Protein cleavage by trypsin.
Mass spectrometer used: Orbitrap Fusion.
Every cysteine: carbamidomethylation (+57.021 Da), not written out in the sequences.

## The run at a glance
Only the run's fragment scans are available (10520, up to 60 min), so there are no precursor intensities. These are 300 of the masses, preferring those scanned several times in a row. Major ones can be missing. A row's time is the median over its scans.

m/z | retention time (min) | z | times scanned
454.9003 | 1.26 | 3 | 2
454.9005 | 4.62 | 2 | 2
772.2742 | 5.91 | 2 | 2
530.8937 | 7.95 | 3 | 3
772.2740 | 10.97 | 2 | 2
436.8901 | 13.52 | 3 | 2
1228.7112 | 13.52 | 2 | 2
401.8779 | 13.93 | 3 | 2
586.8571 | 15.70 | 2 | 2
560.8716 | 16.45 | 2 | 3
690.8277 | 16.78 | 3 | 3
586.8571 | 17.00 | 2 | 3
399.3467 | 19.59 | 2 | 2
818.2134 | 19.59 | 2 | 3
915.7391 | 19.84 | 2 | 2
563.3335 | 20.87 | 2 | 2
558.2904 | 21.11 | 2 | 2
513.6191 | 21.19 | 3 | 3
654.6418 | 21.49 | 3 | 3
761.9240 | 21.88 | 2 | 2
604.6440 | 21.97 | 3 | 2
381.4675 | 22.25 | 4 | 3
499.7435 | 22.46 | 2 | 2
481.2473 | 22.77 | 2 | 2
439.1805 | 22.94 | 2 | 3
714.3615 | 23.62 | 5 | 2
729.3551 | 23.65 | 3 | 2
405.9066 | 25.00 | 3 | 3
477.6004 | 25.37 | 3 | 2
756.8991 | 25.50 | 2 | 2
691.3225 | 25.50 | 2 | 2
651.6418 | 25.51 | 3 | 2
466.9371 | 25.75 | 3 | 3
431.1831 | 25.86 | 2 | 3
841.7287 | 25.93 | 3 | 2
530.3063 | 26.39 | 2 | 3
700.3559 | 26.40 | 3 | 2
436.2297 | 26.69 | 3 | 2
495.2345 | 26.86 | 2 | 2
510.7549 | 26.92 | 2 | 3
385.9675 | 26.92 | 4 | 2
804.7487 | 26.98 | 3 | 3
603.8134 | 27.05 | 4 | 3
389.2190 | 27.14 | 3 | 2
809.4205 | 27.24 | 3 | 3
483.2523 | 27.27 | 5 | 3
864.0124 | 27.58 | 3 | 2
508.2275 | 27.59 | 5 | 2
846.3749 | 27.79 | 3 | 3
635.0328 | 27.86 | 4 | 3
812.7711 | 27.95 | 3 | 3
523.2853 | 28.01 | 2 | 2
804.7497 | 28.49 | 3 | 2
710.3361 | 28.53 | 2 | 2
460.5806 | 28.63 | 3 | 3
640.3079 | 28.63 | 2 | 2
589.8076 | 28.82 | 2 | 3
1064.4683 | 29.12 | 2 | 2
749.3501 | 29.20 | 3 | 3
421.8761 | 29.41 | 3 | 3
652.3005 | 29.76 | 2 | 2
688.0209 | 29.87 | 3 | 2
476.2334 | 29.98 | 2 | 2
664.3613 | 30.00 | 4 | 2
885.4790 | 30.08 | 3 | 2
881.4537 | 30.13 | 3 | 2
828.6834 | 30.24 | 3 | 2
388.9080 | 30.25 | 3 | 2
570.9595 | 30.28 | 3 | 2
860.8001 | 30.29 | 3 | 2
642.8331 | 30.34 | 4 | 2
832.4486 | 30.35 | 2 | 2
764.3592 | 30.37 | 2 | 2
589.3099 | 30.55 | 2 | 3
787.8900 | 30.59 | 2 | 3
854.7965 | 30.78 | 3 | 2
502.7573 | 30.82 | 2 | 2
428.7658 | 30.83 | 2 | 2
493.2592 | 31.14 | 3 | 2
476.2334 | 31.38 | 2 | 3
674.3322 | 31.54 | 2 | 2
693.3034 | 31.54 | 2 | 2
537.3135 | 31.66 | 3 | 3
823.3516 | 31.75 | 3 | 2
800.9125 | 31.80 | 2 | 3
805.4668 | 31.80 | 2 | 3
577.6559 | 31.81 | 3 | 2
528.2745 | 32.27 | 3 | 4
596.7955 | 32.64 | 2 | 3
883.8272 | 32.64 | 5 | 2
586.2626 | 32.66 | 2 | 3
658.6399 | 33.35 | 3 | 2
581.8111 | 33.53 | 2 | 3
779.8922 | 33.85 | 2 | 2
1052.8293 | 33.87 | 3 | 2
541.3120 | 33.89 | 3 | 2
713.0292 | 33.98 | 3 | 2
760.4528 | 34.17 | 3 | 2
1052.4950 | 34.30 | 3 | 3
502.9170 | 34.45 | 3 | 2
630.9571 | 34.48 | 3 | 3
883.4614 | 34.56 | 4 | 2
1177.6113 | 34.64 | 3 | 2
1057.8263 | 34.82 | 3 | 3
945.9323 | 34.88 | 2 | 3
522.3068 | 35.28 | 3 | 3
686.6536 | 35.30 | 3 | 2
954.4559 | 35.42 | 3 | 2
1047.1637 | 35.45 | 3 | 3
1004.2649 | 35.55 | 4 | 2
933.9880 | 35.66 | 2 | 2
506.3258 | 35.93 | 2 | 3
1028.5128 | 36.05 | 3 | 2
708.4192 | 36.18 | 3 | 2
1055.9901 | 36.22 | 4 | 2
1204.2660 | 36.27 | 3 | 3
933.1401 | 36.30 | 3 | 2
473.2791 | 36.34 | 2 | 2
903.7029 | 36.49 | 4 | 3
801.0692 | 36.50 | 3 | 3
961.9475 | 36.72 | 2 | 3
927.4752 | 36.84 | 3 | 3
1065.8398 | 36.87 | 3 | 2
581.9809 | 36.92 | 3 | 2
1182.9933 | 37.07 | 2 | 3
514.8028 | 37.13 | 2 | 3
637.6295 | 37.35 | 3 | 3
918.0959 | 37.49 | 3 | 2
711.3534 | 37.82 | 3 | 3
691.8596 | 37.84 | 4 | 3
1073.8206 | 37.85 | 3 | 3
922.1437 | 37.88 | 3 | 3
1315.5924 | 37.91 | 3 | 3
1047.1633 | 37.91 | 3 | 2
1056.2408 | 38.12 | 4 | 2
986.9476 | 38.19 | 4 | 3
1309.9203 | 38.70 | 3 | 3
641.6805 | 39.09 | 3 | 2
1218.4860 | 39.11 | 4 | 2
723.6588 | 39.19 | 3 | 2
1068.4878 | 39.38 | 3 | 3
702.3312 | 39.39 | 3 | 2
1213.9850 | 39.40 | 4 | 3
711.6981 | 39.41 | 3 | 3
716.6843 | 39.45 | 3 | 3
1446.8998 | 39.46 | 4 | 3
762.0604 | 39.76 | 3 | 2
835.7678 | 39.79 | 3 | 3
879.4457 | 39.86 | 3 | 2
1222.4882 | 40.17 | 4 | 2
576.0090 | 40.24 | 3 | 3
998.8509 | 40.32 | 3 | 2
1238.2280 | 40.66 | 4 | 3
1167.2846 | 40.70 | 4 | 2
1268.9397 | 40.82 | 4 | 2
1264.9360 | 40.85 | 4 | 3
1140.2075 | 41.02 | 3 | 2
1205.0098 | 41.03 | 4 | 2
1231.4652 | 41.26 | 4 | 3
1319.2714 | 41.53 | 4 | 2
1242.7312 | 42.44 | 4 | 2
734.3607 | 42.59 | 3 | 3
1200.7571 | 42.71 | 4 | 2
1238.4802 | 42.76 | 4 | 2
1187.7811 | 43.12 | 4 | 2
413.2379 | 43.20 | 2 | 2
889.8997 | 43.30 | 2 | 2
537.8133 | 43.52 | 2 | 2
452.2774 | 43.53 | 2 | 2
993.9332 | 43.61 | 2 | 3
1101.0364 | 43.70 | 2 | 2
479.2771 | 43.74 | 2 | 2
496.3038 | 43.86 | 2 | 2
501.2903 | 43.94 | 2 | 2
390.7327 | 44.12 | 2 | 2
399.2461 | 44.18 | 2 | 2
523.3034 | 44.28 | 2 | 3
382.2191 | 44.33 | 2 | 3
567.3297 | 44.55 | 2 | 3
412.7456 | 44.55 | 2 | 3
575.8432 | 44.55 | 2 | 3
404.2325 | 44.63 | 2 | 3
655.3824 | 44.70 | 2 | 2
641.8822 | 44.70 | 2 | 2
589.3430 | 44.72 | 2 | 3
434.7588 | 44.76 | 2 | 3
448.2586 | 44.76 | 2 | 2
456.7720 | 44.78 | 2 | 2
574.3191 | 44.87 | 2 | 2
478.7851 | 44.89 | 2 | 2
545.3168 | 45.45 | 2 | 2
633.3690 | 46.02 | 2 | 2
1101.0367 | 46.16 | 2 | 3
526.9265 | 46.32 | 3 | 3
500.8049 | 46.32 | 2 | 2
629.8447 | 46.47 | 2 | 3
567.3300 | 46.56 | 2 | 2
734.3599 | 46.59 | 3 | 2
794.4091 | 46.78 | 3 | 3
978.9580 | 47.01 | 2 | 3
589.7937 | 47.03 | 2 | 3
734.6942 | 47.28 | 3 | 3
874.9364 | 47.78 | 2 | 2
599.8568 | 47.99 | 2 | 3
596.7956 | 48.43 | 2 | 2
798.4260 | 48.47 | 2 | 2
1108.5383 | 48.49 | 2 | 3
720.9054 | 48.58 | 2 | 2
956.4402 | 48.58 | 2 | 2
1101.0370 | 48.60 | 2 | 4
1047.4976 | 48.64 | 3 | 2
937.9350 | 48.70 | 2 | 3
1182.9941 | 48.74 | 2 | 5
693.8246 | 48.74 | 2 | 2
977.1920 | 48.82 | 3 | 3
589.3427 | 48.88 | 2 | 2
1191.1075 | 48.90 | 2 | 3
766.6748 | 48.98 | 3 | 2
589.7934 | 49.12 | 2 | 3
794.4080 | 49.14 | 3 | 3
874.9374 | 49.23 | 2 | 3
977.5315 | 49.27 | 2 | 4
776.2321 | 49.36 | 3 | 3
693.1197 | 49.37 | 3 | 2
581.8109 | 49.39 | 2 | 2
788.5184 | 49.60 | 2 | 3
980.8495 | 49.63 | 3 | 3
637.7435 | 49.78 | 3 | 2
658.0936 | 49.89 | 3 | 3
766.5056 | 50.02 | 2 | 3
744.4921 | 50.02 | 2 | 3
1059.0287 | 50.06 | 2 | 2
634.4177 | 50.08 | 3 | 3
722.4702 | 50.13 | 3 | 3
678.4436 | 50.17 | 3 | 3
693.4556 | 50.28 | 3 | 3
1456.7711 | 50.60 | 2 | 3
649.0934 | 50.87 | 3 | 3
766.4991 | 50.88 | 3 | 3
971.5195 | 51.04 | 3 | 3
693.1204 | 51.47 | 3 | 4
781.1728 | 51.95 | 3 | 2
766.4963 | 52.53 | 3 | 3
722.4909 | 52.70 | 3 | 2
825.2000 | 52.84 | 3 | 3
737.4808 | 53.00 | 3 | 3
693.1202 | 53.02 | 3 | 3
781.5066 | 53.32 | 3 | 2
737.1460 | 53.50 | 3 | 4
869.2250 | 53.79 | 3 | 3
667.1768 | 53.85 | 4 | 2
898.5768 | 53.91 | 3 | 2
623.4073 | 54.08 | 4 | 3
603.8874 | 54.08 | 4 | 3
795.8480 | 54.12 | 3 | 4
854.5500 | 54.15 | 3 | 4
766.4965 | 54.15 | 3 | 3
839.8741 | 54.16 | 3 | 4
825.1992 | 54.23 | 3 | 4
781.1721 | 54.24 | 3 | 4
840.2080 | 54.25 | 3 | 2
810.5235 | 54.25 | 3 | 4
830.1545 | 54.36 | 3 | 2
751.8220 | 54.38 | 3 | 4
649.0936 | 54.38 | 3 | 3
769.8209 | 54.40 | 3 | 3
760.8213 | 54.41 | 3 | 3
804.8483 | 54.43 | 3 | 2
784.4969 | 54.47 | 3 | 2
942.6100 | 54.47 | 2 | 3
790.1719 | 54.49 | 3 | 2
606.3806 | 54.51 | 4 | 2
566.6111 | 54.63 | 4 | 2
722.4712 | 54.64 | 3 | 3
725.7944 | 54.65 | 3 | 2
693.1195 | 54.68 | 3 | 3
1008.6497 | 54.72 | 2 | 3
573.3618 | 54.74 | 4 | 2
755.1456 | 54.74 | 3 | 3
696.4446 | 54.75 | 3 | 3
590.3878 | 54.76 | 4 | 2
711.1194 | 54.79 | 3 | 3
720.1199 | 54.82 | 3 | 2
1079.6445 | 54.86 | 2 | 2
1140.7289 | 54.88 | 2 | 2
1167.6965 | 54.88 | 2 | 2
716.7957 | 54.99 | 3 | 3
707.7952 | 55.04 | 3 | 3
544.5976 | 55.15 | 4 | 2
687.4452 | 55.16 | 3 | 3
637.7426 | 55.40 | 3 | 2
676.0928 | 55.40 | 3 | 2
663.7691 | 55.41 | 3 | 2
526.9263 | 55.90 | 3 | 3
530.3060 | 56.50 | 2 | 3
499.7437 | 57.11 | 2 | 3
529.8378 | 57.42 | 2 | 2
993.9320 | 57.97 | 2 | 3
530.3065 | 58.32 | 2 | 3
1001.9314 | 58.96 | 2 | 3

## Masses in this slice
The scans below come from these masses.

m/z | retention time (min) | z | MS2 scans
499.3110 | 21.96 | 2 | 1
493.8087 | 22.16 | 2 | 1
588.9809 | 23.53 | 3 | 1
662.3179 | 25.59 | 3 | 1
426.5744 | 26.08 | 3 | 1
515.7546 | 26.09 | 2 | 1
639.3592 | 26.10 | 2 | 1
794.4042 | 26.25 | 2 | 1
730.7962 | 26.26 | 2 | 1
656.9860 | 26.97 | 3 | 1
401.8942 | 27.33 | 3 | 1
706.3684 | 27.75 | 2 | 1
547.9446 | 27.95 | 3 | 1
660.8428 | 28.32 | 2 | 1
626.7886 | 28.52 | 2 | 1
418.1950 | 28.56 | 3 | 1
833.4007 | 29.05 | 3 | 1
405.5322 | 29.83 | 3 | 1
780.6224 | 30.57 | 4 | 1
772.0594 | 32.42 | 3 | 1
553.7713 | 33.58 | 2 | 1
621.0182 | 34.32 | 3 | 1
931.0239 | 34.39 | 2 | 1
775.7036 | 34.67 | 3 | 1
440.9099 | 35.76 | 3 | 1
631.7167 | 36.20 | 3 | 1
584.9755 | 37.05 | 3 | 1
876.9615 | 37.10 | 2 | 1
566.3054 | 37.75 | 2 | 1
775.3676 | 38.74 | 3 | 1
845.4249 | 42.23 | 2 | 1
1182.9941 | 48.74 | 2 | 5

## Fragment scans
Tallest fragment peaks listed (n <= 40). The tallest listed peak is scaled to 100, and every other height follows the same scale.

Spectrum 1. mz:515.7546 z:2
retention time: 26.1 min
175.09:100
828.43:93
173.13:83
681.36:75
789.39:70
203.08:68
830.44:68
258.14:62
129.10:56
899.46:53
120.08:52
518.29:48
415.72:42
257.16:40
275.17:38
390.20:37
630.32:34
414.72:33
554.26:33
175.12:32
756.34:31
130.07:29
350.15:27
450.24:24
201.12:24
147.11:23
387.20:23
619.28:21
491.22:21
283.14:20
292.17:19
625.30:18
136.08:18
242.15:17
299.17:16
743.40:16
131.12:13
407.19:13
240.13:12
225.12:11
What each peak is:
- F immonium, 120.08
- y1-H2O, 129.10
- Y immonium, 136.08
- y1, 147.11
- a2, 175.09
- b2, 203.08
- y2-H2O, 257.16
- y2-NH3, 258.14
- y2, 275.17
- internal-YK, 292.17
- b3, 350.15
- y3, 390.20
- internal-YKD, 407.19
- y6++, 414.72
- y7++, 450.24
- y4, 518.29
- internal-FYKD, 554.26
- y5, 681.36
- b6, 756.34
- y6, 828.43
- y7, 899.46
Proposed peptide: MAFYKDQK, 0.99

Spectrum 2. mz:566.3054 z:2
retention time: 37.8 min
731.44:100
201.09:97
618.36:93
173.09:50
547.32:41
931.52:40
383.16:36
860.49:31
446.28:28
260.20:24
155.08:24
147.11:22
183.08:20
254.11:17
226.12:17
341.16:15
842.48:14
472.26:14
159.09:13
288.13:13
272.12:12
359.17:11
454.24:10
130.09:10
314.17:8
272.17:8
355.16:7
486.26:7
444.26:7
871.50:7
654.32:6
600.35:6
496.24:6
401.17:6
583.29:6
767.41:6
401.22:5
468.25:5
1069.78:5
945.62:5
What each peak is:
- y1-NH3, 130.09
- y1, 147.11
- W immonium, 159.09
- a2, 173.09
- b2-H2O, 183.08
- b2, 201.09
- b3-H2O, 254.11
- y2, 260.20
- b3, 272.12
- internal-TW, 288.13
- internal-AEL, 314.17
- internal-ATW-H2O, 341.16
- internal-ATW, 359.17
- b4-H2O, 383.16
- b4, 401.17
- internal-TWI, 401.22
- y3, 446.28
- internal-LATW, 472.26
- b5-H2O, 496.24
- y4, 547.32
- y5-H2O, 600.35
- y5, 618.36
- y6, 731.44
- y7-H2O, 842.48
- y7, 860.49
- y8, 931.52
Proposed peptide: EAAELATWIK, 0.99

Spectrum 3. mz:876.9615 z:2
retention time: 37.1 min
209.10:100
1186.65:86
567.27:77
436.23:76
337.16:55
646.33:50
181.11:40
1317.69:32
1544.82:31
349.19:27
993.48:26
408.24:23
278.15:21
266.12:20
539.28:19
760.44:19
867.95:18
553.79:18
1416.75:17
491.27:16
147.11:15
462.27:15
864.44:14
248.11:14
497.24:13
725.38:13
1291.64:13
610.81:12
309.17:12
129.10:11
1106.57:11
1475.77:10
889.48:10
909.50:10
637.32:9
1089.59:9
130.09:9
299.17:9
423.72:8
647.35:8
What each peak is:
- y1-H2O, 129.10
- y1-NH3, 130.09
- y1, 147.11
- a2, 181.11
- b2, 209.10
- b3-H2O, 248.11
- b3, 266.12
- y2, 278.15
- internal-LNA, 299.17
- a4, 309.17
- b4, 337.16
- y3, 349.19
- a5, 408.24
- b9-H2O++, 423.72
- b5, 436.23
- y4, 462.27
- b10++, 497.24
- a6, 539.28
- b11++, 553.79
- b6, 567.27
- b12++, 610.81
- b13-H2O++, 637.32
- b13++, 646.33
- y6, 647.35
- y7, 760.44
- b9, 864.44
- precursor-H2O++, 867.95
- y8, 889.48
- b10, 993.48
- y10, 1089.59
- b11, 1106.57
- y11, 1186.65
- b13, 1291.64
- y12, 1317.69
- y13, 1416.75
- b15, 1475.77
- y15, 1544.82
Proposed peptide: HAGAVMPTVELNALAMK, 0.99

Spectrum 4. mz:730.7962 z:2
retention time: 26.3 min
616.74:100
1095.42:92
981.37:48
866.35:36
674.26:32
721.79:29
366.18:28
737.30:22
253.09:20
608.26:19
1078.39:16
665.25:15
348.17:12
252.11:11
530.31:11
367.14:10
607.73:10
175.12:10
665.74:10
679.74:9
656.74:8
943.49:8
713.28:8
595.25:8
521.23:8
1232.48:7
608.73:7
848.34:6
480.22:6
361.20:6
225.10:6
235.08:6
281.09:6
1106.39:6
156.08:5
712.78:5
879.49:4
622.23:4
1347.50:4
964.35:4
What each peak is:
- y1, 175.12
- internal-DH-CO, 225.10
- internal-HN, 252.11
- internal-DH, 253.09
- b3-H2O, 348.17
- y2, 361.20
- b3, 366.18
- internal-DHN, 367.14
- b4, 480.22
- y3, 521.23
- b5, 595.25
- y9-H2O++, 607.73
- y4, 608.26
- y9++, 616.74
- y10-H2O++, 665.25
- y10-NH3++, 665.74
- y10++, 674.26
- precursor-H2O++, 721.79
- y5, 737.30
- y6-H2O, 848.34
- y6, 866.35
- y7-NH3, 964.35
- y7, 981.37
- y8-NH3, 1078.39
- y8, 1095.42
- y9, 1232.48
- y10, 1347.50
Proposed peptide: IDHNDEESCWR, 0.99

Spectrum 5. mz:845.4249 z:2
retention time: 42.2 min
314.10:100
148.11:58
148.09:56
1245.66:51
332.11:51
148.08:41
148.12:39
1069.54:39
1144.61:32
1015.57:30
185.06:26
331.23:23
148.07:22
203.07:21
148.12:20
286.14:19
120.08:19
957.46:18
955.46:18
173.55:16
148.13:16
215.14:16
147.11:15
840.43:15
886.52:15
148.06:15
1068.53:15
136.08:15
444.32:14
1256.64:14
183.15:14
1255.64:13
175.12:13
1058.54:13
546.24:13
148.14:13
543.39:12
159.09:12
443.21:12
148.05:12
What each peak is:
- y1, 147.11
- b2-H2O, 185.06
- b2, 203.07
- internal-IT, 215.14
- b3-H2O, 314.10
- y3, 331.23
- b3, 332.11
- internal-DIDV, 443.21
- y4, 444.32
- y5, 543.39
- b5, 546.24
- y8, 886.52
- y9, 1015.57
- y10, 1144.61
- y11, 1245.66
Proposed peptide: DSEITEEDIDVILAK, 0.99

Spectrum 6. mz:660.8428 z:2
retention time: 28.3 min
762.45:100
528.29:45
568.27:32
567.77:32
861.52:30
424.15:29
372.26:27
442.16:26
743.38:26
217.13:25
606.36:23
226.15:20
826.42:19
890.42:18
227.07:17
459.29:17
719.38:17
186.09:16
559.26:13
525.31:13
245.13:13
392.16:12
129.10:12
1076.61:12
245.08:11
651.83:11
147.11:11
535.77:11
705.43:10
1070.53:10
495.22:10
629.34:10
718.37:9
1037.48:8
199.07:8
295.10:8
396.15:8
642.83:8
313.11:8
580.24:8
What each peak is:
- y1-H2O, 129.10
- y1, 147.11
- b2-H2O, 227.07
- b2, 245.08
- y3, 372.26
- b5-H2O, 442.16
- y4, 459.29
- y5, 606.36
- precursor-H2O++, 651.83
- y6, 705.43
- y7, 762.45
- y8, 861.52
- y11, 1076.61
Proposed peptide: EDGGTVGVFSPKK, 0.99

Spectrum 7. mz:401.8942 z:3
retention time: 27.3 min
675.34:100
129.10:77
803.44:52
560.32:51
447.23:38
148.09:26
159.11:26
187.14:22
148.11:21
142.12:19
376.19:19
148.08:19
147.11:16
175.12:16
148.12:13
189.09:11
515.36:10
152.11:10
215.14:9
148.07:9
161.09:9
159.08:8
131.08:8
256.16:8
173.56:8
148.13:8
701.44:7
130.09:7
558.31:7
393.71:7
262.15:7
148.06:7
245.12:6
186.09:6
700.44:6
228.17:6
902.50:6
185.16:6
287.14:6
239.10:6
What each peak is:
- internal-TS-CO, 161.09
- y1, 175.12
- internal-AN, 186.09
- a2, 187.14
- internal-TS, 189.09
- b2, 215.14
- internal-VK, 228.17
- y2-NH3, 245.12
- b5-H2O++, 256.16
- y2, 262.15
- y3, 376.19
- y7-NH3++, 393.71
- y4, 447.23
- y5, 560.32
- y6, 675.34
- y7, 803.44
- y8, 902.50
Proposed peptide: LTSVKDIANSR, 0.99

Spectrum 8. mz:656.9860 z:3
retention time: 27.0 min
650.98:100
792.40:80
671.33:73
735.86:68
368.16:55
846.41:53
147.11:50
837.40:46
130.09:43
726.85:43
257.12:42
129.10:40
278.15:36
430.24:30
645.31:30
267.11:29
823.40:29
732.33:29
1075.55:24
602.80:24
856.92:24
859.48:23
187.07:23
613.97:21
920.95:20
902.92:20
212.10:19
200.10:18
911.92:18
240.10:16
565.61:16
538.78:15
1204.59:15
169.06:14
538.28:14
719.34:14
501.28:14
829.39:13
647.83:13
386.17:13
What each peak is:
- y1-H2O, 129.10
- y1-NH3, 130.09
- y1, 147.11
- b2-H2O, 169.06
- b2, 187.07
- internal-AQ, 200.10
- b3-H2O, 240.10
- internal-GAQ, 257.12
- internal-EH, 267.11
- y2, 278.15
- b4-H2O, 368.16
- b4, 386.17
- y8++, 430.24
- y10++, 538.28
- y10++ iso1, 538.78
- y11++, 602.80
- y17+++, 613.97
- precursor-H2O+++, 650.98
- y12++, 671.33
- y13-H2O++, 726.85
- b14-H2O++, 732.33
- y13++, 735.86
- y14++, 792.40
- b16-H2O++, 837.40
- b16++, 846.41
- y8, 859.48
- b17-H2O++, 902.92
- b17++, 911.92
- y10, 1075.55
- y11, 1204.59
Proposed peptide: EGAQLEHESEGGRTPLMK, 0.99

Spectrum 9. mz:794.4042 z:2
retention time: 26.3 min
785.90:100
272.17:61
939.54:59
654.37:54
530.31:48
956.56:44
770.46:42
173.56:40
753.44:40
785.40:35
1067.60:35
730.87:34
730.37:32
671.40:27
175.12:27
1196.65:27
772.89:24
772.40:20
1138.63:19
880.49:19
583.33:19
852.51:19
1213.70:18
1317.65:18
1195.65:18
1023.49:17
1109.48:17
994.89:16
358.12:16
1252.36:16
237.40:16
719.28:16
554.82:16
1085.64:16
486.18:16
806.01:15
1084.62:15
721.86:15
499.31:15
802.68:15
What each peak is:
- y1, 175.12
- y2, 272.17
- b4-H2O, 358.12
- b6-H2O, 486.18
- y4, 499.31
- y5-NH3, 583.33
- y6-NH3, 654.37
- y6, 671.40
- b8, 719.28
- y14-NH3++, 721.86
- y14++, 730.37
- y14++ iso1, 730.87
- y7-NH3, 753.44
- y7, 770.46
- precursor-H2O++, 785.40
- precursor-NH3++, 785.90
- y8-NH3, 852.51
- y9-NH3, 939.54
- y9, 956.56
- y10-NH3, 1067.60
- y10, 1084.62
- y11-NH3, 1138.63
- y12-NH3, 1195.65
Proposed peptide: AGSCGAQSVVATARPR, 0.99

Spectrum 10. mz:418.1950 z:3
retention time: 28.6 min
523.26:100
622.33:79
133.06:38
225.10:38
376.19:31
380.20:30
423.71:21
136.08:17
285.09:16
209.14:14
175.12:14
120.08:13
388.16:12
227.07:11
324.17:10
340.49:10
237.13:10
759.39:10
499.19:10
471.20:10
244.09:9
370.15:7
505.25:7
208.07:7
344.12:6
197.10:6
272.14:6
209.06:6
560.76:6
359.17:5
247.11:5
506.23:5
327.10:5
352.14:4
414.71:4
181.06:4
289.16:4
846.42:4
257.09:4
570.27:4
What each peak is:
- F immonium, 120.08
- Y immonium, 136.08
- y1, 175.12
- internal-SH-CO, 197.10
- internal-HV-CO, 209.14
- internal-SH, 225.10
- b2-NH3, 227.07
- internal-HV, 237.13
- b2, 244.09
- y2-NH3, 272.14
- y2, 289.16
- internal-SHV, 324.17
- y3-NH3, 359.17
- internal-YSH-H2O, 370.15
- y3, 376.19
- y6++, 380.20
- internal-YSH, 388.16
- y7-H2O++, 414.71
- y7++, 423.71
- y8++, 505.25
- y4-NH3, 506.23
- y4, 523.26
- y9-NH3++, 560.76
- y5, 622.33
- y6, 759.39
- y7, 846.42
Proposed peptide: DQYSHVFSNR, 0.99

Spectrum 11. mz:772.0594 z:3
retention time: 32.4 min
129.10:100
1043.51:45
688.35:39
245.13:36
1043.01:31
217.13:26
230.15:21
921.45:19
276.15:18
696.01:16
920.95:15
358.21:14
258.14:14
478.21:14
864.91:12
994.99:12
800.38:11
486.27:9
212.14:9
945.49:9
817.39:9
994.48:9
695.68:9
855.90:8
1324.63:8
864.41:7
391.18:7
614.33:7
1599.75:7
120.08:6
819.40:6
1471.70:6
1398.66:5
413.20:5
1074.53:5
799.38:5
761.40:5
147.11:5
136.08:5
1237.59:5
What each peak is:
- F immonium, 120.08
- y1-H2O, 129.10
- Y immonium, 136.08
- y1, 147.11
- b2-H2O, 212.14
- internal-PF-CO, 217.13
- b2, 230.15
- internal-PF, 245.13
- y2-H2O, 258.14
- y2, 276.15
- b6++, 358.21
- y3, 391.18
- internal-PISD, 413.20
- y4, 478.21
- internal-PFIQ, 486.27
- internal-PFIQGA, 614.33
- y6, 688.35
- y18+++, 695.68
- y18+++ iso1, 696.01
- y7-H2O, 799.38
- y14++, 800.38
- y7, 817.39
- y15-NH3++, 855.90
- y15++, 864.41
- y15++ iso1, 864.91
- y16++, 920.95
- y16++ iso1, 921.45
- y8, 945.49
- y17++, 994.48
- y17++ iso1, 994.99
- y18++, 1043.01
- y18++ iso1, 1043.51
- y9, 1074.53
- y10, 1237.59
- y11, 1324.63
- y12, 1471.70
- y14, 1599.75
Proposed peptide: TKPFIQGAFSYEKEPISDEK, 0.99

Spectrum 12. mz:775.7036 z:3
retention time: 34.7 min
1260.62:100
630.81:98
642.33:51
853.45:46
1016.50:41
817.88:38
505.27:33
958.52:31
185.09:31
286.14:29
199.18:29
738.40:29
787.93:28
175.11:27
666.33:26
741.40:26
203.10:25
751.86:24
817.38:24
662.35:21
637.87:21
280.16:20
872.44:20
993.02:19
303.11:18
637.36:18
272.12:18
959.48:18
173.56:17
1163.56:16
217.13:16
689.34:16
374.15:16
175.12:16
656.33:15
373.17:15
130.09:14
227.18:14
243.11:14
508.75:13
What each peak is:
- a2, 175.11
- y1, 175.12
- b2-H2O, 185.09
- b2, 203.10
- internal-GNA, 243.11
- b3-H2O, 286.14
- internal-MGN, 303.11
- internal-MGNA, 374.15
- y5, 505.27
- y10++, 508.75
- y12++, 630.81
- y6, 642.33
- y13++, 666.33
- y7, 741.40
- y15++, 751.86
- y16++, 817.38
- y16++ iso1, 817.88
- y8, 872.44
- y9, 959.48
- y10, 1016.50
- y11, 1163.56
- y12, 1260.62
Proposed peptide: TTTTSTVMGNAPFGSMVHGATTR, 0.99

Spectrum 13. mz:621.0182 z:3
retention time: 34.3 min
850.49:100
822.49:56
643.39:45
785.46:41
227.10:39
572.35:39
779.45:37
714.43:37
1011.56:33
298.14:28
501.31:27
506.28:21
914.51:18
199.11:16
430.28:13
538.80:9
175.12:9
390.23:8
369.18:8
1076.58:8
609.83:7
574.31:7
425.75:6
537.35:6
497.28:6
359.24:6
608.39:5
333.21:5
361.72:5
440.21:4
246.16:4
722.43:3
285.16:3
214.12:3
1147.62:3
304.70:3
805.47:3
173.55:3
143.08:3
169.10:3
What each peak is:
- internal-AA, 143.08
- internal-PA, 169.10
- y1, 175.12
- internal-PE-CO, 199.11
- internal-AAA, 214.12
- internal-PE, 227.10
- y2, 246.16
- internal-VAGG, 285.16
- internal-APE, 298.14
- b6++, 304.70
- b7++, 333.21
- y3, 359.24
- b8++, 361.72
- internal-APEA, 369.18
- b9++, 390.23
- b10++, 425.75
- y4, 430.28
- internal-PEAAA, 440.21
- y11-H2O++, 497.28
- y5, 501.31
- y11++, 506.28
- b5, 537.35
- b12++, 538.80
- y6, 572.35
- b13++, 574.31
- b6, 608.39
- b14++, 609.83
- y7, 643.39
- y8, 714.43
- b8, 722.43
- b9, 779.45
- y9, 785.46
- a10, 822.49
- b10, 850.49
- y10, 914.51
- y11, 1011.56
- b12, 1076.58
- b13, 1147.62
Proposed peptide: RPALVAGGGAPEAAAAAALAR, 0.99

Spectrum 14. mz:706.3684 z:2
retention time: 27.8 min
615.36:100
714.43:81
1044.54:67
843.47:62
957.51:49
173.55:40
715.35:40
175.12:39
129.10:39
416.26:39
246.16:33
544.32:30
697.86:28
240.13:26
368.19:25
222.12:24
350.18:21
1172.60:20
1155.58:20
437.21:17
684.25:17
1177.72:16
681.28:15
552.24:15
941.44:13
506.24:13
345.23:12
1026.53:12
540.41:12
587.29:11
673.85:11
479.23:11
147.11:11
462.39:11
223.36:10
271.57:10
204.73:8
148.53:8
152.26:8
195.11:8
What each peak is:
- y1, 175.12
- b2-H2O, 222.12
- b2, 240.13
- y2, 246.16
- y3, 345.23
- b3-H2O, 350.18
- b3, 368.19
- y4, 416.26
- b4-H2O, 437.21
- y5, 544.32
- b5-NH3, 552.24
- y6, 615.36
- b6-NH3, 681.28
- precursor-NH3++, 697.86
- y7, 714.43
- y8, 843.47
- y9, 957.51
- y10-H2O, 1026.53
- y10, 1044.54
- y11-NH3, 1155.58
- y11, 1172.60
Proposed peptide: [-17.0265]-QKQSNEVAQAVAR, 0.99

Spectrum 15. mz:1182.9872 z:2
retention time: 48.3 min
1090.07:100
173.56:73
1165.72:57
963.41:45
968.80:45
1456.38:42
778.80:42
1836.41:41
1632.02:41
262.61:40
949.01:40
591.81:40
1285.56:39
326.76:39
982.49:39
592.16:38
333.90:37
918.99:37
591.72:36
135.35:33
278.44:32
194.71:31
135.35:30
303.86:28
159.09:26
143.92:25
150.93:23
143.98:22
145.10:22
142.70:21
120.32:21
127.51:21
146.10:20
What each peak is: -
Proposed peptide: not identified

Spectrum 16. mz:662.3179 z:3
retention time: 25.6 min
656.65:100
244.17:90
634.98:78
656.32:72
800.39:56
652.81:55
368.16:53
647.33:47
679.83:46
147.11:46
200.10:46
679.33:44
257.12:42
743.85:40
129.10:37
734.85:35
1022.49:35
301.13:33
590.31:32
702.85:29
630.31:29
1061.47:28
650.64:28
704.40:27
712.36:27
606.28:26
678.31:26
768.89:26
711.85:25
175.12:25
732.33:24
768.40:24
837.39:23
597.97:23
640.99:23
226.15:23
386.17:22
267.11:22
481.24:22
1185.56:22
Against scan 8, this peptide measures about 16.00 Da heavier. Recurring here: that scan's b4 and y1. Moved by the same mass, divided by the ion's charge: that scan's y12++ to 679.33, y13++ to 743.85, y14++ to 800.39.
What each peak is:
- y1-H2O, 129.10
- y1, 147.11
- internal-GAQ, 257.12
- b4-H2O, 368.16
- b4, 386.17
- b5-H2O, 481.24
- precursor-CH4SO+++, 640.99
- y12-CH4SO++, 647.33
- precursor-H2O+++, 656.32
- precursor-H2O+++ iso1, 656.65
- y12++, 679.33
- y12++ iso1, 679.83
- y13-CH4SO++, 711.85
- y13-CH4SO++ iso1, 712.36
- b14-H2O++, 732.33
- y13-H2O++, 734.85
- y13++, 743.85
- y14-CH4SO++, 768.40
- y14-CH4SO++ iso1, 768.89
- y14++, 800.39
- b16-H2O++, 837.39
Proposed peptide: EGAQLEHESEGGRTPLM[+15.9949]K, 0.60

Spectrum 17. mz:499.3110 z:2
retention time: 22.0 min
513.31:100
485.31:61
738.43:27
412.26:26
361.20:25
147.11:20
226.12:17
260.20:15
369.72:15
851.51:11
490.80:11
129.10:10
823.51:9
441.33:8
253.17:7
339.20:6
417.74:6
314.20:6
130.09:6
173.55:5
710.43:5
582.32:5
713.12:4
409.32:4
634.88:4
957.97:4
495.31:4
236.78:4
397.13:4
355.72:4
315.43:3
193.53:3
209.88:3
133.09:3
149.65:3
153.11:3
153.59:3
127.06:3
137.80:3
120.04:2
What each peak is:
- y1-H2O, 129.10
- y1-NH3, 130.09
- y1, 147.11
- internal-PQ, 226.12
- b2-NH3, 253.17
- y2, 260.20
- internal-PQI, 339.20
- y6-H2O++, 355.72
- b6-NH3++, 361.20
- b6++, 369.72
- b7-NH3++, 417.74
- y4, 485.31
- precursor-NH3++, 490.80
- b4-H2O, 495.31
- b4, 513.31
- y5-H2O, 582.32
- a6, 710.43
- b6, 738.43
- a7, 823.51
- b7, 851.51
Proposed peptide: LRKDPQIK, 0.85

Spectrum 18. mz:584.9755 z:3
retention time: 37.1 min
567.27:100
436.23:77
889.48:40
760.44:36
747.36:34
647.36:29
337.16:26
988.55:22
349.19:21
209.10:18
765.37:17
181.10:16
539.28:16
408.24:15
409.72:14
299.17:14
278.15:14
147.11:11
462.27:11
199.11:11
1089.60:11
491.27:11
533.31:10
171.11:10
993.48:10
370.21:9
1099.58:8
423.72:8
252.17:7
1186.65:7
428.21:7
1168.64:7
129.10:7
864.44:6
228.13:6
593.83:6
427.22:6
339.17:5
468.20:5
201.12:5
Same neutral mass as scan 3, at another charge and at about the same time. Recurring here: that scan's y2, y3, y4, y6, y7, y8, y10 and y11.
What each peak is:
- y1-H2O, 129.10
- y1, 147.11
- internal-AV, 171.11
- internal-PT-H2O, 181.10
- internal-PT, 199.11
- internal-TV, 201.12
- b2, 209.10
- internal-LN, 228.13
- y2, 278.15
- internal-LNA, 299.17
- b4, 337.16
- y3, 349.19
- internal-NALA, 370.21
- a5, 408.24
- b9-H2O++, 423.72
- internal-PTVE, 427.22
- internal-ELNA, 428.21
- b5, 436.23
- y4, 462.27
- y5, 533.31
- a6, 539.28
- b6, 567.27
- y11++, 593.83
- y6, 647.36
- b8-H2O, 747.36
- y7, 760.44
- b8, 765.37
- b9, 864.44
- y8, 889.48
- y9, 988.55
- b10, 993.48
- y10, 1089.60
- y11-H2O, 1168.64
- y11, 1186.65
Proposed peptide: HAGAVMPTVELNALAMK, 0.99

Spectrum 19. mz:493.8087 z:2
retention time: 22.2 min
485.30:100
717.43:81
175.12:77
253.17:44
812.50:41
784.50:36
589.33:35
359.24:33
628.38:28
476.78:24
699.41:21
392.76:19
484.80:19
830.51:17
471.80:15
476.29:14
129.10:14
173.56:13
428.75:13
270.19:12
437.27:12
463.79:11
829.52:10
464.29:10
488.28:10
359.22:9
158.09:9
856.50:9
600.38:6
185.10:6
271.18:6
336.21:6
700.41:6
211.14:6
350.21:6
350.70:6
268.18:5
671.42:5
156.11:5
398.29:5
What each peak is:
- y1-NH3, 158.09
- y1, 175.12
- b2-NH3, 253.17
- b2, 270.19
- y2-NH3, 271.18
- b6++, 350.21
- y6-NH3++, 350.70
- y6++, 359.22
- y3, 359.24
- b3, 398.29
- y7-NH3++, 428.75
- y7++, 437.27
- precursor-H2O++, 484.80
- precursor-NH3++, 485.30
- y4, 488.28
- y5, 589.33
- a5, 600.38
- b5, 628.38
- a6, 671.42
- b6, 699.41
- y6, 717.43
- a7, 784.50
- b7, 812.50
- y7-NH3, 856.50
Proposed peptide: LRKTEALR, 0.50; or LRKTEAIR, 0.50
The sequence fits with Ile and with Leu.

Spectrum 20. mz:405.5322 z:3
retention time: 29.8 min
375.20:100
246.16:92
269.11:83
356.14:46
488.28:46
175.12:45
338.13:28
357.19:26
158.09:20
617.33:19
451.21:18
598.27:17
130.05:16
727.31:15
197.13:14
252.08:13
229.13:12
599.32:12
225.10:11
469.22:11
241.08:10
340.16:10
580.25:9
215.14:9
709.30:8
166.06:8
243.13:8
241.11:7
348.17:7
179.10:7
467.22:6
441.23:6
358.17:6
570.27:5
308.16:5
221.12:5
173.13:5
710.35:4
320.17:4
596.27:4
What each peak is:
- y1-NH3, 158.09
- y1, 175.12
- y3-H2O++, 179.10
- internal-LE-CO, 215.14
- internal-HS, 225.10
- y2-NH3, 229.13
- a2, 241.11
- internal-LE, 243.13
- y2, 246.16
- b2, 269.11
- b3-H2O, 338.13
- b3, 356.14
- y3-H2O, 357.19
- y3-NH3, 358.17
- y3, 375.20
- a4, 441.23
- b4-H2O, 451.21
- internal-HSLE, 467.22
- b4, 469.22
- y4, 488.28
- a5, 570.27
- b5-H2O, 580.25
- b5, 598.27
- y5-H2O, 599.32
- y5, 617.33
- b6-H2O, 709.30
- b6, 727.31
Proposed peptide: MHSLEELEAR, 0.99

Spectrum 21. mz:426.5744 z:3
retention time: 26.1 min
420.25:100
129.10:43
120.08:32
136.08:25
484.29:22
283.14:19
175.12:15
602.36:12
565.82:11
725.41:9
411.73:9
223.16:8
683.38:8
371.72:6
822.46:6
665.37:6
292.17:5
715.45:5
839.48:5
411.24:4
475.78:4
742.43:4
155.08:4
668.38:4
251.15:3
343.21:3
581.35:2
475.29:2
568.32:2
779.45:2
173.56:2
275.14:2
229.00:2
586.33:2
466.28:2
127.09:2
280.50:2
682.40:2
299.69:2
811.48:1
What each peak is:
- F immonium, 120.08
- internal-PG-CO, 127.09
- Y immonium, 136.08
- internal-PG, 155.08
- y1, 175.12
- y8+++, 280.50
- a2, 283.14
- internal-YK, 292.17
- y5++, 299.69
- y6++, 343.21
- y7++, 371.72
- a3, 411.24
- y8-NH3++, 411.73
- y8++, 420.25
- y9-H2O++, 475.29
- y9-NH3++, 475.78
- y9++, 484.29
- y10++, 565.82
- y5-NH3, 581.35
- y6-NH3, 668.38
- y7-NH3, 725.41
- y7, 742.43
- y8-NH3, 822.46
- y8, 839.48
Proposed peptide: FYKPGSGPLRR, 0.99

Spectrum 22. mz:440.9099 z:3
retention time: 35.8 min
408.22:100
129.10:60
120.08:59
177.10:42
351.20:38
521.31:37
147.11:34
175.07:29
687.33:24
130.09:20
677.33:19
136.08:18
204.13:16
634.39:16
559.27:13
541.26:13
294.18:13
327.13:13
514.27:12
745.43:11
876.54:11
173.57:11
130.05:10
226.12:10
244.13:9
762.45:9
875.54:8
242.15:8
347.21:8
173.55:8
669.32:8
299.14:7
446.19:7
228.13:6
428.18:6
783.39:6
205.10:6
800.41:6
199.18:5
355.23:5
What each peak is:
- F immonium, 120.08
- y1-H2O, 129.10
- y1-NH3, 130.09
- y1, 147.11
- a2, 175.07
- internal-GF-CO, 177.10
- internal-GF, 205.10
- internal-IGG, 228.13
- internal-LQ, 242.15
- internal-DK, 244.13
- y2, 294.18
- y3, 351.20
- internal-LQL, 355.23
- y4, 408.22
- b4-H2O, 428.18
- b4, 446.19
- y5, 521.31
- b5-H2O, 541.26
- b5, 559.27
- y6, 634.39
- b6-H2O, 669.32
- b6, 687.33
- y7-NH3, 745.43
- y7, 762.45
- b7-NH3, 783.39
- b7, 800.41
- y8, 875.54
Proposed peptide: DSDKLQLIGGFK, 0.99

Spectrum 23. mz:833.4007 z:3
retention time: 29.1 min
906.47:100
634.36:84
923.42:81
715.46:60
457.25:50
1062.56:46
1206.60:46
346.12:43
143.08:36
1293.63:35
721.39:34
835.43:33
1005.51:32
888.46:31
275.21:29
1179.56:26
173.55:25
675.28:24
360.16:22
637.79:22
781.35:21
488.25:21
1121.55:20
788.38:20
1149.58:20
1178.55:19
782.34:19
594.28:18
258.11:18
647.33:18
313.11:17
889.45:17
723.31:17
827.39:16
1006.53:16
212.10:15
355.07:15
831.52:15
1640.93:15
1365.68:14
What each peak is:
- b2, 143.08
- internal-PN, 212.10
- b3, 258.11
- y2, 275.21
- internal-PFD, 360.16
- internal-PFDK, 488.25
- b13-H2O++, 594.28
- y5, 634.36
- b14-H2O++, 637.79
- y13++, 647.33
- y6, 721.39
- b8, 723.31
- y16++, 788.38
- precursor-H2O+++, 827.39
- y7, 835.43
- y18++, 888.46
- y8-NH3, 889.45
- y8, 906.47
- b10, 923.42
- y20++, 1005.51
- y10, 1062.56
- y11, 1149.58
- y24++, 1178.55
- y12, 1206.60
- y13, 1293.63
Proposed peptide: AADGSSPHSLPNASGSGVANSPFDKK, 0.99

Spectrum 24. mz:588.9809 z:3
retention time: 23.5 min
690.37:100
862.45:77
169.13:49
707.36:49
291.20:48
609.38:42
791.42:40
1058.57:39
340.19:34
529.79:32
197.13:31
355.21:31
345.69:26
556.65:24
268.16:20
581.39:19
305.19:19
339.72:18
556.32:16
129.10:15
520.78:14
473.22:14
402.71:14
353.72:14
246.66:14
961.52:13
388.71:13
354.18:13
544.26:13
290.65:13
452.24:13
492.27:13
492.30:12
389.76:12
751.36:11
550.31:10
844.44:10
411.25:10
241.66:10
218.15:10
What each peak is:
- y1-H2O, 129.10
- internal-VP-CO, 169.13
- internal-VP, 197.13
- y2, 218.15
- internal-PVA, 268.16
- b6-H3PO4++, 305.19
- y6++, 345.69
- b7-H3PO4++, 353.72
- b6++, 354.18
- y3, 355.21
- b7++, 402.71
- b4-H3PO4, 411.25
- b8++, 452.24
- internal-PTHH, 473.22
- y4, 492.27
- y10-H2O++, 520.78
- y10++, 529.79
- internal-PTHHA, 544.26
- precursor-H3PO4+++, 556.32
- precursor-H3PO4+++ iso1, 556.65
- b6-H3PO4, 609.38
- y6, 690.37
- b6, 707.36
- y7, 791.42
- y8-H2O, 844.44
- y8, 862.45
- y9, 961.52
- y10, 1058.57
Proposed peptide: RGS[+79.9663]KVVPVATPTHHAK, 0.95

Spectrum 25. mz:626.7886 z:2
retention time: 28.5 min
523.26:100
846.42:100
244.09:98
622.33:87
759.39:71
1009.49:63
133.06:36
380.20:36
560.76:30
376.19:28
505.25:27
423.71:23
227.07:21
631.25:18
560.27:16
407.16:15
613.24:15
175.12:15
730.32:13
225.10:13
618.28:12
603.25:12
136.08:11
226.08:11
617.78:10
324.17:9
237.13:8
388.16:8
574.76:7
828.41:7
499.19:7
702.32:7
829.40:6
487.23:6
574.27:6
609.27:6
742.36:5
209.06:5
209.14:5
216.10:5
The same neutral mass as scan 10, in a different charge state and at about the same time. The peaks in common include that scan's y3, y4, y5, y6, y6++, y7, y7++ and y8++.
What each peak is:
- Y immonium, 136.08
- y1, 175.12
- internal-HV-CO, 209.14
- a2, 216.10
- internal-SH, 225.10
- b2-H2O, 226.08
- b2-NH3, 227.07
- internal-HV, 237.13
- b2, 244.09
- internal-SHV, 324.17
- y3, 376.19
- y6++, 380.20
- internal-YSH, 388.16
- b3, 407.16
- y7++, 423.71
- internal-YSHV, 487.23
- y8++, 505.25
- y4, 523.26
- y9-H2O++, 560.27
- y9-NH3++, 560.76
- a5, 603.25
- b5-H2O, 613.24
- precursor-H2O++, 617.78
- precursor-NH3++, 618.28
- y5, 622.33
- b5, 631.25
- a6, 702.32
- b6, 730.32
- y6-NH3, 742.36
- y6, 759.39
- y7-H2O, 828.41
- y7-NH3, 829.40
- y7, 846.42
- y8, 1009.49
Proposed peptide: DQYSHVFSNR, 0.99

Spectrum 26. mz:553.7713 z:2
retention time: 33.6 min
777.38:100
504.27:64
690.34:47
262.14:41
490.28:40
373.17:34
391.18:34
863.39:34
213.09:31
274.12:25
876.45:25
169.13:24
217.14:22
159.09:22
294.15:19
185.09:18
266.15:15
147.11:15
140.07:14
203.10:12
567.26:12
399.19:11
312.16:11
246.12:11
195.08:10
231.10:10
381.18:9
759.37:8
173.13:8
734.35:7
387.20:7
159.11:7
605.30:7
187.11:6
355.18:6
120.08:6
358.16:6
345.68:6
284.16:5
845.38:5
What each peak is:
- y1, 147.11
- W immonium, 159.09
- internal-VS-CO, 159.11
- internal-VS, 187.11
- a2, 203.10
- b2-H2O, 213.09
- b2, 231.10
- internal-SW-CO, 246.12
- y2, 262.14
- internal-SW, 274.12
- b3-H2O, 312.16
- y5++, 345.68
- internal-IED, 358.16
- y3-H2O, 373.17
- internal-SWI, 387.20
- y3, 391.18
- b4-H2O, 399.19
- y4, 504.27
- y5, 690.34
- y6-H2O, 759.37
- y6, 777.38
- y7, 876.45
Proposed peptide: ETVSWIEDK, 0.99

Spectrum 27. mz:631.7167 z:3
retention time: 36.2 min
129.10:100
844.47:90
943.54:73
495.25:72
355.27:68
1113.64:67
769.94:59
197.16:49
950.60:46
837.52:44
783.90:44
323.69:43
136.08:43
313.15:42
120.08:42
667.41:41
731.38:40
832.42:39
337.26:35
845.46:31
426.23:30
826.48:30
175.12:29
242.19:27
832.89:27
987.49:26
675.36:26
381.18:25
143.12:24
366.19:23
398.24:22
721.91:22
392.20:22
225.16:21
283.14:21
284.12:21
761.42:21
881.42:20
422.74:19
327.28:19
What each peak is:
- y1-H2O, 129.10
- Y immonium, 136.08
- b2-NH3, 225.16
- b2, 242.19
- internal-PTN, 313.15
- a3, 327.28
- b3-H2O, 337.26
- b3, 355.27
- y6++, 366.19
- internal-NLGI, 398.24
- y7++, 422.74
- internal-IPTN, 426.23
- y4, 495.25
- b6, 667.41
- y6, 731.38
- y14-NH3++, 761.42
- y14++, 769.94
- y15++, 826.48
- b8, 837.52
- y7, 844.47
- y8, 943.54
- b9, 950.60
- y10, 1113.64
Proposed peptide: KLIPTNLGIVLVHGYQK, 0.99

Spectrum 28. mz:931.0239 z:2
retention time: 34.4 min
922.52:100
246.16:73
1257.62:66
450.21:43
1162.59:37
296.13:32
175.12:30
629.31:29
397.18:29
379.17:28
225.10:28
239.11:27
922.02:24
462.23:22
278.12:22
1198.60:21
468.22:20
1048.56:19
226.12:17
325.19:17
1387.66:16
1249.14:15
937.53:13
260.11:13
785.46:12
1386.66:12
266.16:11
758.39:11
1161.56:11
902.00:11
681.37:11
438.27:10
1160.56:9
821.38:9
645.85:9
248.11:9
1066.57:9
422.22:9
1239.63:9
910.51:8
Same neutral mass as scan 13, at another charge and at about the same time. The peaks in common include scan 13's y1, y2 and y9.
What each peak is:
- y1, 175.12
- internal-GAP, 226.12
- y2, 246.16
- y9, 785.46
- precursor-H2O++, 922.02
- precursor-NH3++, 922.52
Proposed peptide: RPALVAGGGAPEAAAAAALAR, 0.60
Likely interfering peptide: ASHTAPQVLFSHKEPPLELMDTDAR (3+, m/z 930.80): b3 296.13, b4 397.18, y4 462.23, b5 468.22, y7 821.38, y10 1160.56, y11 1257.62, y12 1386.66

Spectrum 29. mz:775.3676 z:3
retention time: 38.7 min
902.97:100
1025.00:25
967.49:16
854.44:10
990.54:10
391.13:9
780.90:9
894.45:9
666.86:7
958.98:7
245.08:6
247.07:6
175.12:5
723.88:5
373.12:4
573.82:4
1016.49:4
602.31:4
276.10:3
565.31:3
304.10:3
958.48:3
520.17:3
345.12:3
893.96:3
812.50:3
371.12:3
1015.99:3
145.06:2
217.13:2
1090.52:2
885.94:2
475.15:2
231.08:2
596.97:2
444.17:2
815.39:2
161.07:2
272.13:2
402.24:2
What each peak is:
- b2, 145.06
- y1, 175.12
- internal-DE, 245.08
- internal-MD, 247.07
- y2-NH3, 272.13
- b3, 276.10
- internal-GMD, 304.10
- b4-H2O, 373.12
- b4, 391.13
- y3, 402.24
- b5, 520.17
- y4, 565.31
- y9++, 573.82
- y10++, 666.86
- y11++, 723.88
- y12++, 780.90
- internal-PFNNWR, 815.39
- y13++, 854.44
- y14-H2O++, 893.96
- y14-NH3++, 894.45
- y14++, 902.97
- y15-H2O++, 958.48
- y15-NH3++, 958.98
- y15++, 967.49
- y8, 990.54
- y16-H2O++, 1015.99
- y16-NH3++, 1016.49
- y16++, 1025.00
- y17++, 1090.52
Proposed peptide: SGMDEPFNNWRPNTLYLNR, 0.99

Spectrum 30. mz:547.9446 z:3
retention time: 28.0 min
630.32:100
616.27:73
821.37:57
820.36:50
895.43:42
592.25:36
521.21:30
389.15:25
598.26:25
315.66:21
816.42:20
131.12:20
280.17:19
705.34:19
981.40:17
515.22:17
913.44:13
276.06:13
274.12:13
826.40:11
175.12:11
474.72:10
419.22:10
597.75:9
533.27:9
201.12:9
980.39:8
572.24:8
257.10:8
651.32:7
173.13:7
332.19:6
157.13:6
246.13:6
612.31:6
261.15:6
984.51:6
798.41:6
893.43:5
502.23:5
What each peak is:
- y3, 261.15
- y7++, 315.66
- y4, 332.19
- y5, 419.22
- b4, 515.22
- y6, 533.27
- y7-H2O, 612.31
- y7, 630.32
- y9-NH3, 826.40
Proposed peptide: RQDDAPLNVPNSAGGK isolated at M+3, 0.60; or RQDDAPLN[+0.9840]VPNSAGGK isolated at M+2, 0.20
The extra dalton could be deamidation or an isotope peak.

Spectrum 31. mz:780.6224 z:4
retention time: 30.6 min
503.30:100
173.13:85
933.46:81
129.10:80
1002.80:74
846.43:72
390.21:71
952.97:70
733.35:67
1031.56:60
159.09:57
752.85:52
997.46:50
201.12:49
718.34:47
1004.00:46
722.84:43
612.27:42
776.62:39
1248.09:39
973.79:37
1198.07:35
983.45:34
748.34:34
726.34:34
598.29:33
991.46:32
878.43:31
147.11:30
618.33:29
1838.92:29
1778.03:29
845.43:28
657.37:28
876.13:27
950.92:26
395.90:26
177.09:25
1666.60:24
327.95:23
What each peak is:
- y1-H2O, 129.10
- y1, 147.11
- W immonium, 159.09
- a2, 173.13
- b2, 201.12
- y3, 390.21
- y4, 503.30
- y5, 618.33
- y6, 733.35
- y15++, 845.43
- y7, 846.43
- y8, 933.46
- y17++, 952.97
- y27+++, 973.79
- b10, 983.45
- y28+++, 1002.80
- y22++, 1198.07
Proposed peptide: ISSSNHVGNSMTSQNKGDVDKSIDDIGWK, 0.90

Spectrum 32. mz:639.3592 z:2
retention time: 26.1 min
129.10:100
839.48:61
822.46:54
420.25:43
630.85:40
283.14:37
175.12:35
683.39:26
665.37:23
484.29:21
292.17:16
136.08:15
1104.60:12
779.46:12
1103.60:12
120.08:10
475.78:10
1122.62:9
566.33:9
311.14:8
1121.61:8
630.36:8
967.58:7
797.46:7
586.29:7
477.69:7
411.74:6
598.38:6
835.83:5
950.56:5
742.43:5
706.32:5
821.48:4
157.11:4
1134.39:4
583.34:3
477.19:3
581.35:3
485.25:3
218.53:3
Same neutral mass as scan 21, in a different charge state and at about the same time. Shared peaks include that scan's y1, y7, y8, y8++ and y9++.
What each peak is:
- F immonium, 120.08
- Y immonium, 136.08
- y1-H2O, 157.11
- y1, 175.12
- a2, 283.14
- internal-YK, 292.17
- b2, 311.14
- y8-NH3++, 411.74
- y8++, 420.25
- y9-NH3++, 475.78
- y9++, 484.29
- y5-NH3, 581.35
- y5, 598.38
- precursor-H2O++, 630.36
- precursor-NH3++, 630.85
- y7, 742.43
- y8-H2O, 821.48
- y8-NH3, 822.46
- y8, 839.48
- y9-NH3, 950.56
- y9, 967.58
- b10, 1103.60
- b10 iso1, 1104.60
Proposed peptide: FYKPGSGPLRR, 0.99

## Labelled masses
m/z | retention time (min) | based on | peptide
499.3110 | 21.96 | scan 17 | LRKDPQIK
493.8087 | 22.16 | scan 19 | LRKTEALR (I or L uncertain)
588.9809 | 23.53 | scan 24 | RGS[+79.9663]KVVPVATPTHHAK
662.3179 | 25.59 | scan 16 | EGAQLEHESEGGRTPLM[+15.9949]K (uncertain)
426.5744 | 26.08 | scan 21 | FYKPGSGPLRR
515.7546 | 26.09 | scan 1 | MAFYKDQK
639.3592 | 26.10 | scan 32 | FYKPGSGPLRR
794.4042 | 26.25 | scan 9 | AGSCGAQSVVATARPR
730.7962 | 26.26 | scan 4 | IDHNDEESCWR
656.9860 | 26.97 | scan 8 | EGAQLEHESEGGRTPLMK
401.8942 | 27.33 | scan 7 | LTSVKDIANSR
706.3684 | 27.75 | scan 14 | [-17.0265]-QKQSNEVAQAVAR
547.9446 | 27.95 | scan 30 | RQDDAPLNVPNSAGGK isolated at M+3 (uncertain)
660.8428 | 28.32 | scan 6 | EDGGTVGVFSPKK
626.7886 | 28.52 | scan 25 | DQYSHVFSNR
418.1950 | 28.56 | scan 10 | DQYSHVFSNR
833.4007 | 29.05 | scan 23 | AADGSSPHSLPNASGSGVANSPFDKK
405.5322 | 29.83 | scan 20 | MHSLEELEAR
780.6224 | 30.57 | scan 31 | ISSSNHVGNSMTSQNKGDVDKSIDDIGWK
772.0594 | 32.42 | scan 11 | TKPFIQGAFSYEKEPISDEK
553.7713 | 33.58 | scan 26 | ETVSWIEDK
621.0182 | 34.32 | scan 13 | RPALVAGGGAPEAAAAAALAR
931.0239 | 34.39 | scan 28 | RPALVAGGGAPEAAAAAALAR (uncertain)
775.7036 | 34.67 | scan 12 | TTTTSTVMGNAPFGSMVHGATTR
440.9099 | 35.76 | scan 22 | DSDKLQLIGGFK
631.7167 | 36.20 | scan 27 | KLIPTNLGIVLVHGYQK
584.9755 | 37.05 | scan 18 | HAGAVMPTVELNALAMK
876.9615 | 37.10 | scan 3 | HAGAVMPTVELNALAMK
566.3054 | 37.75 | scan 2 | EAAELATWIK
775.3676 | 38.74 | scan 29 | SGMDEPFNNWRPNTLYLNR
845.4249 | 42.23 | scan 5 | DSEITEEDIDVILAK
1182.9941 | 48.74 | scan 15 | unknown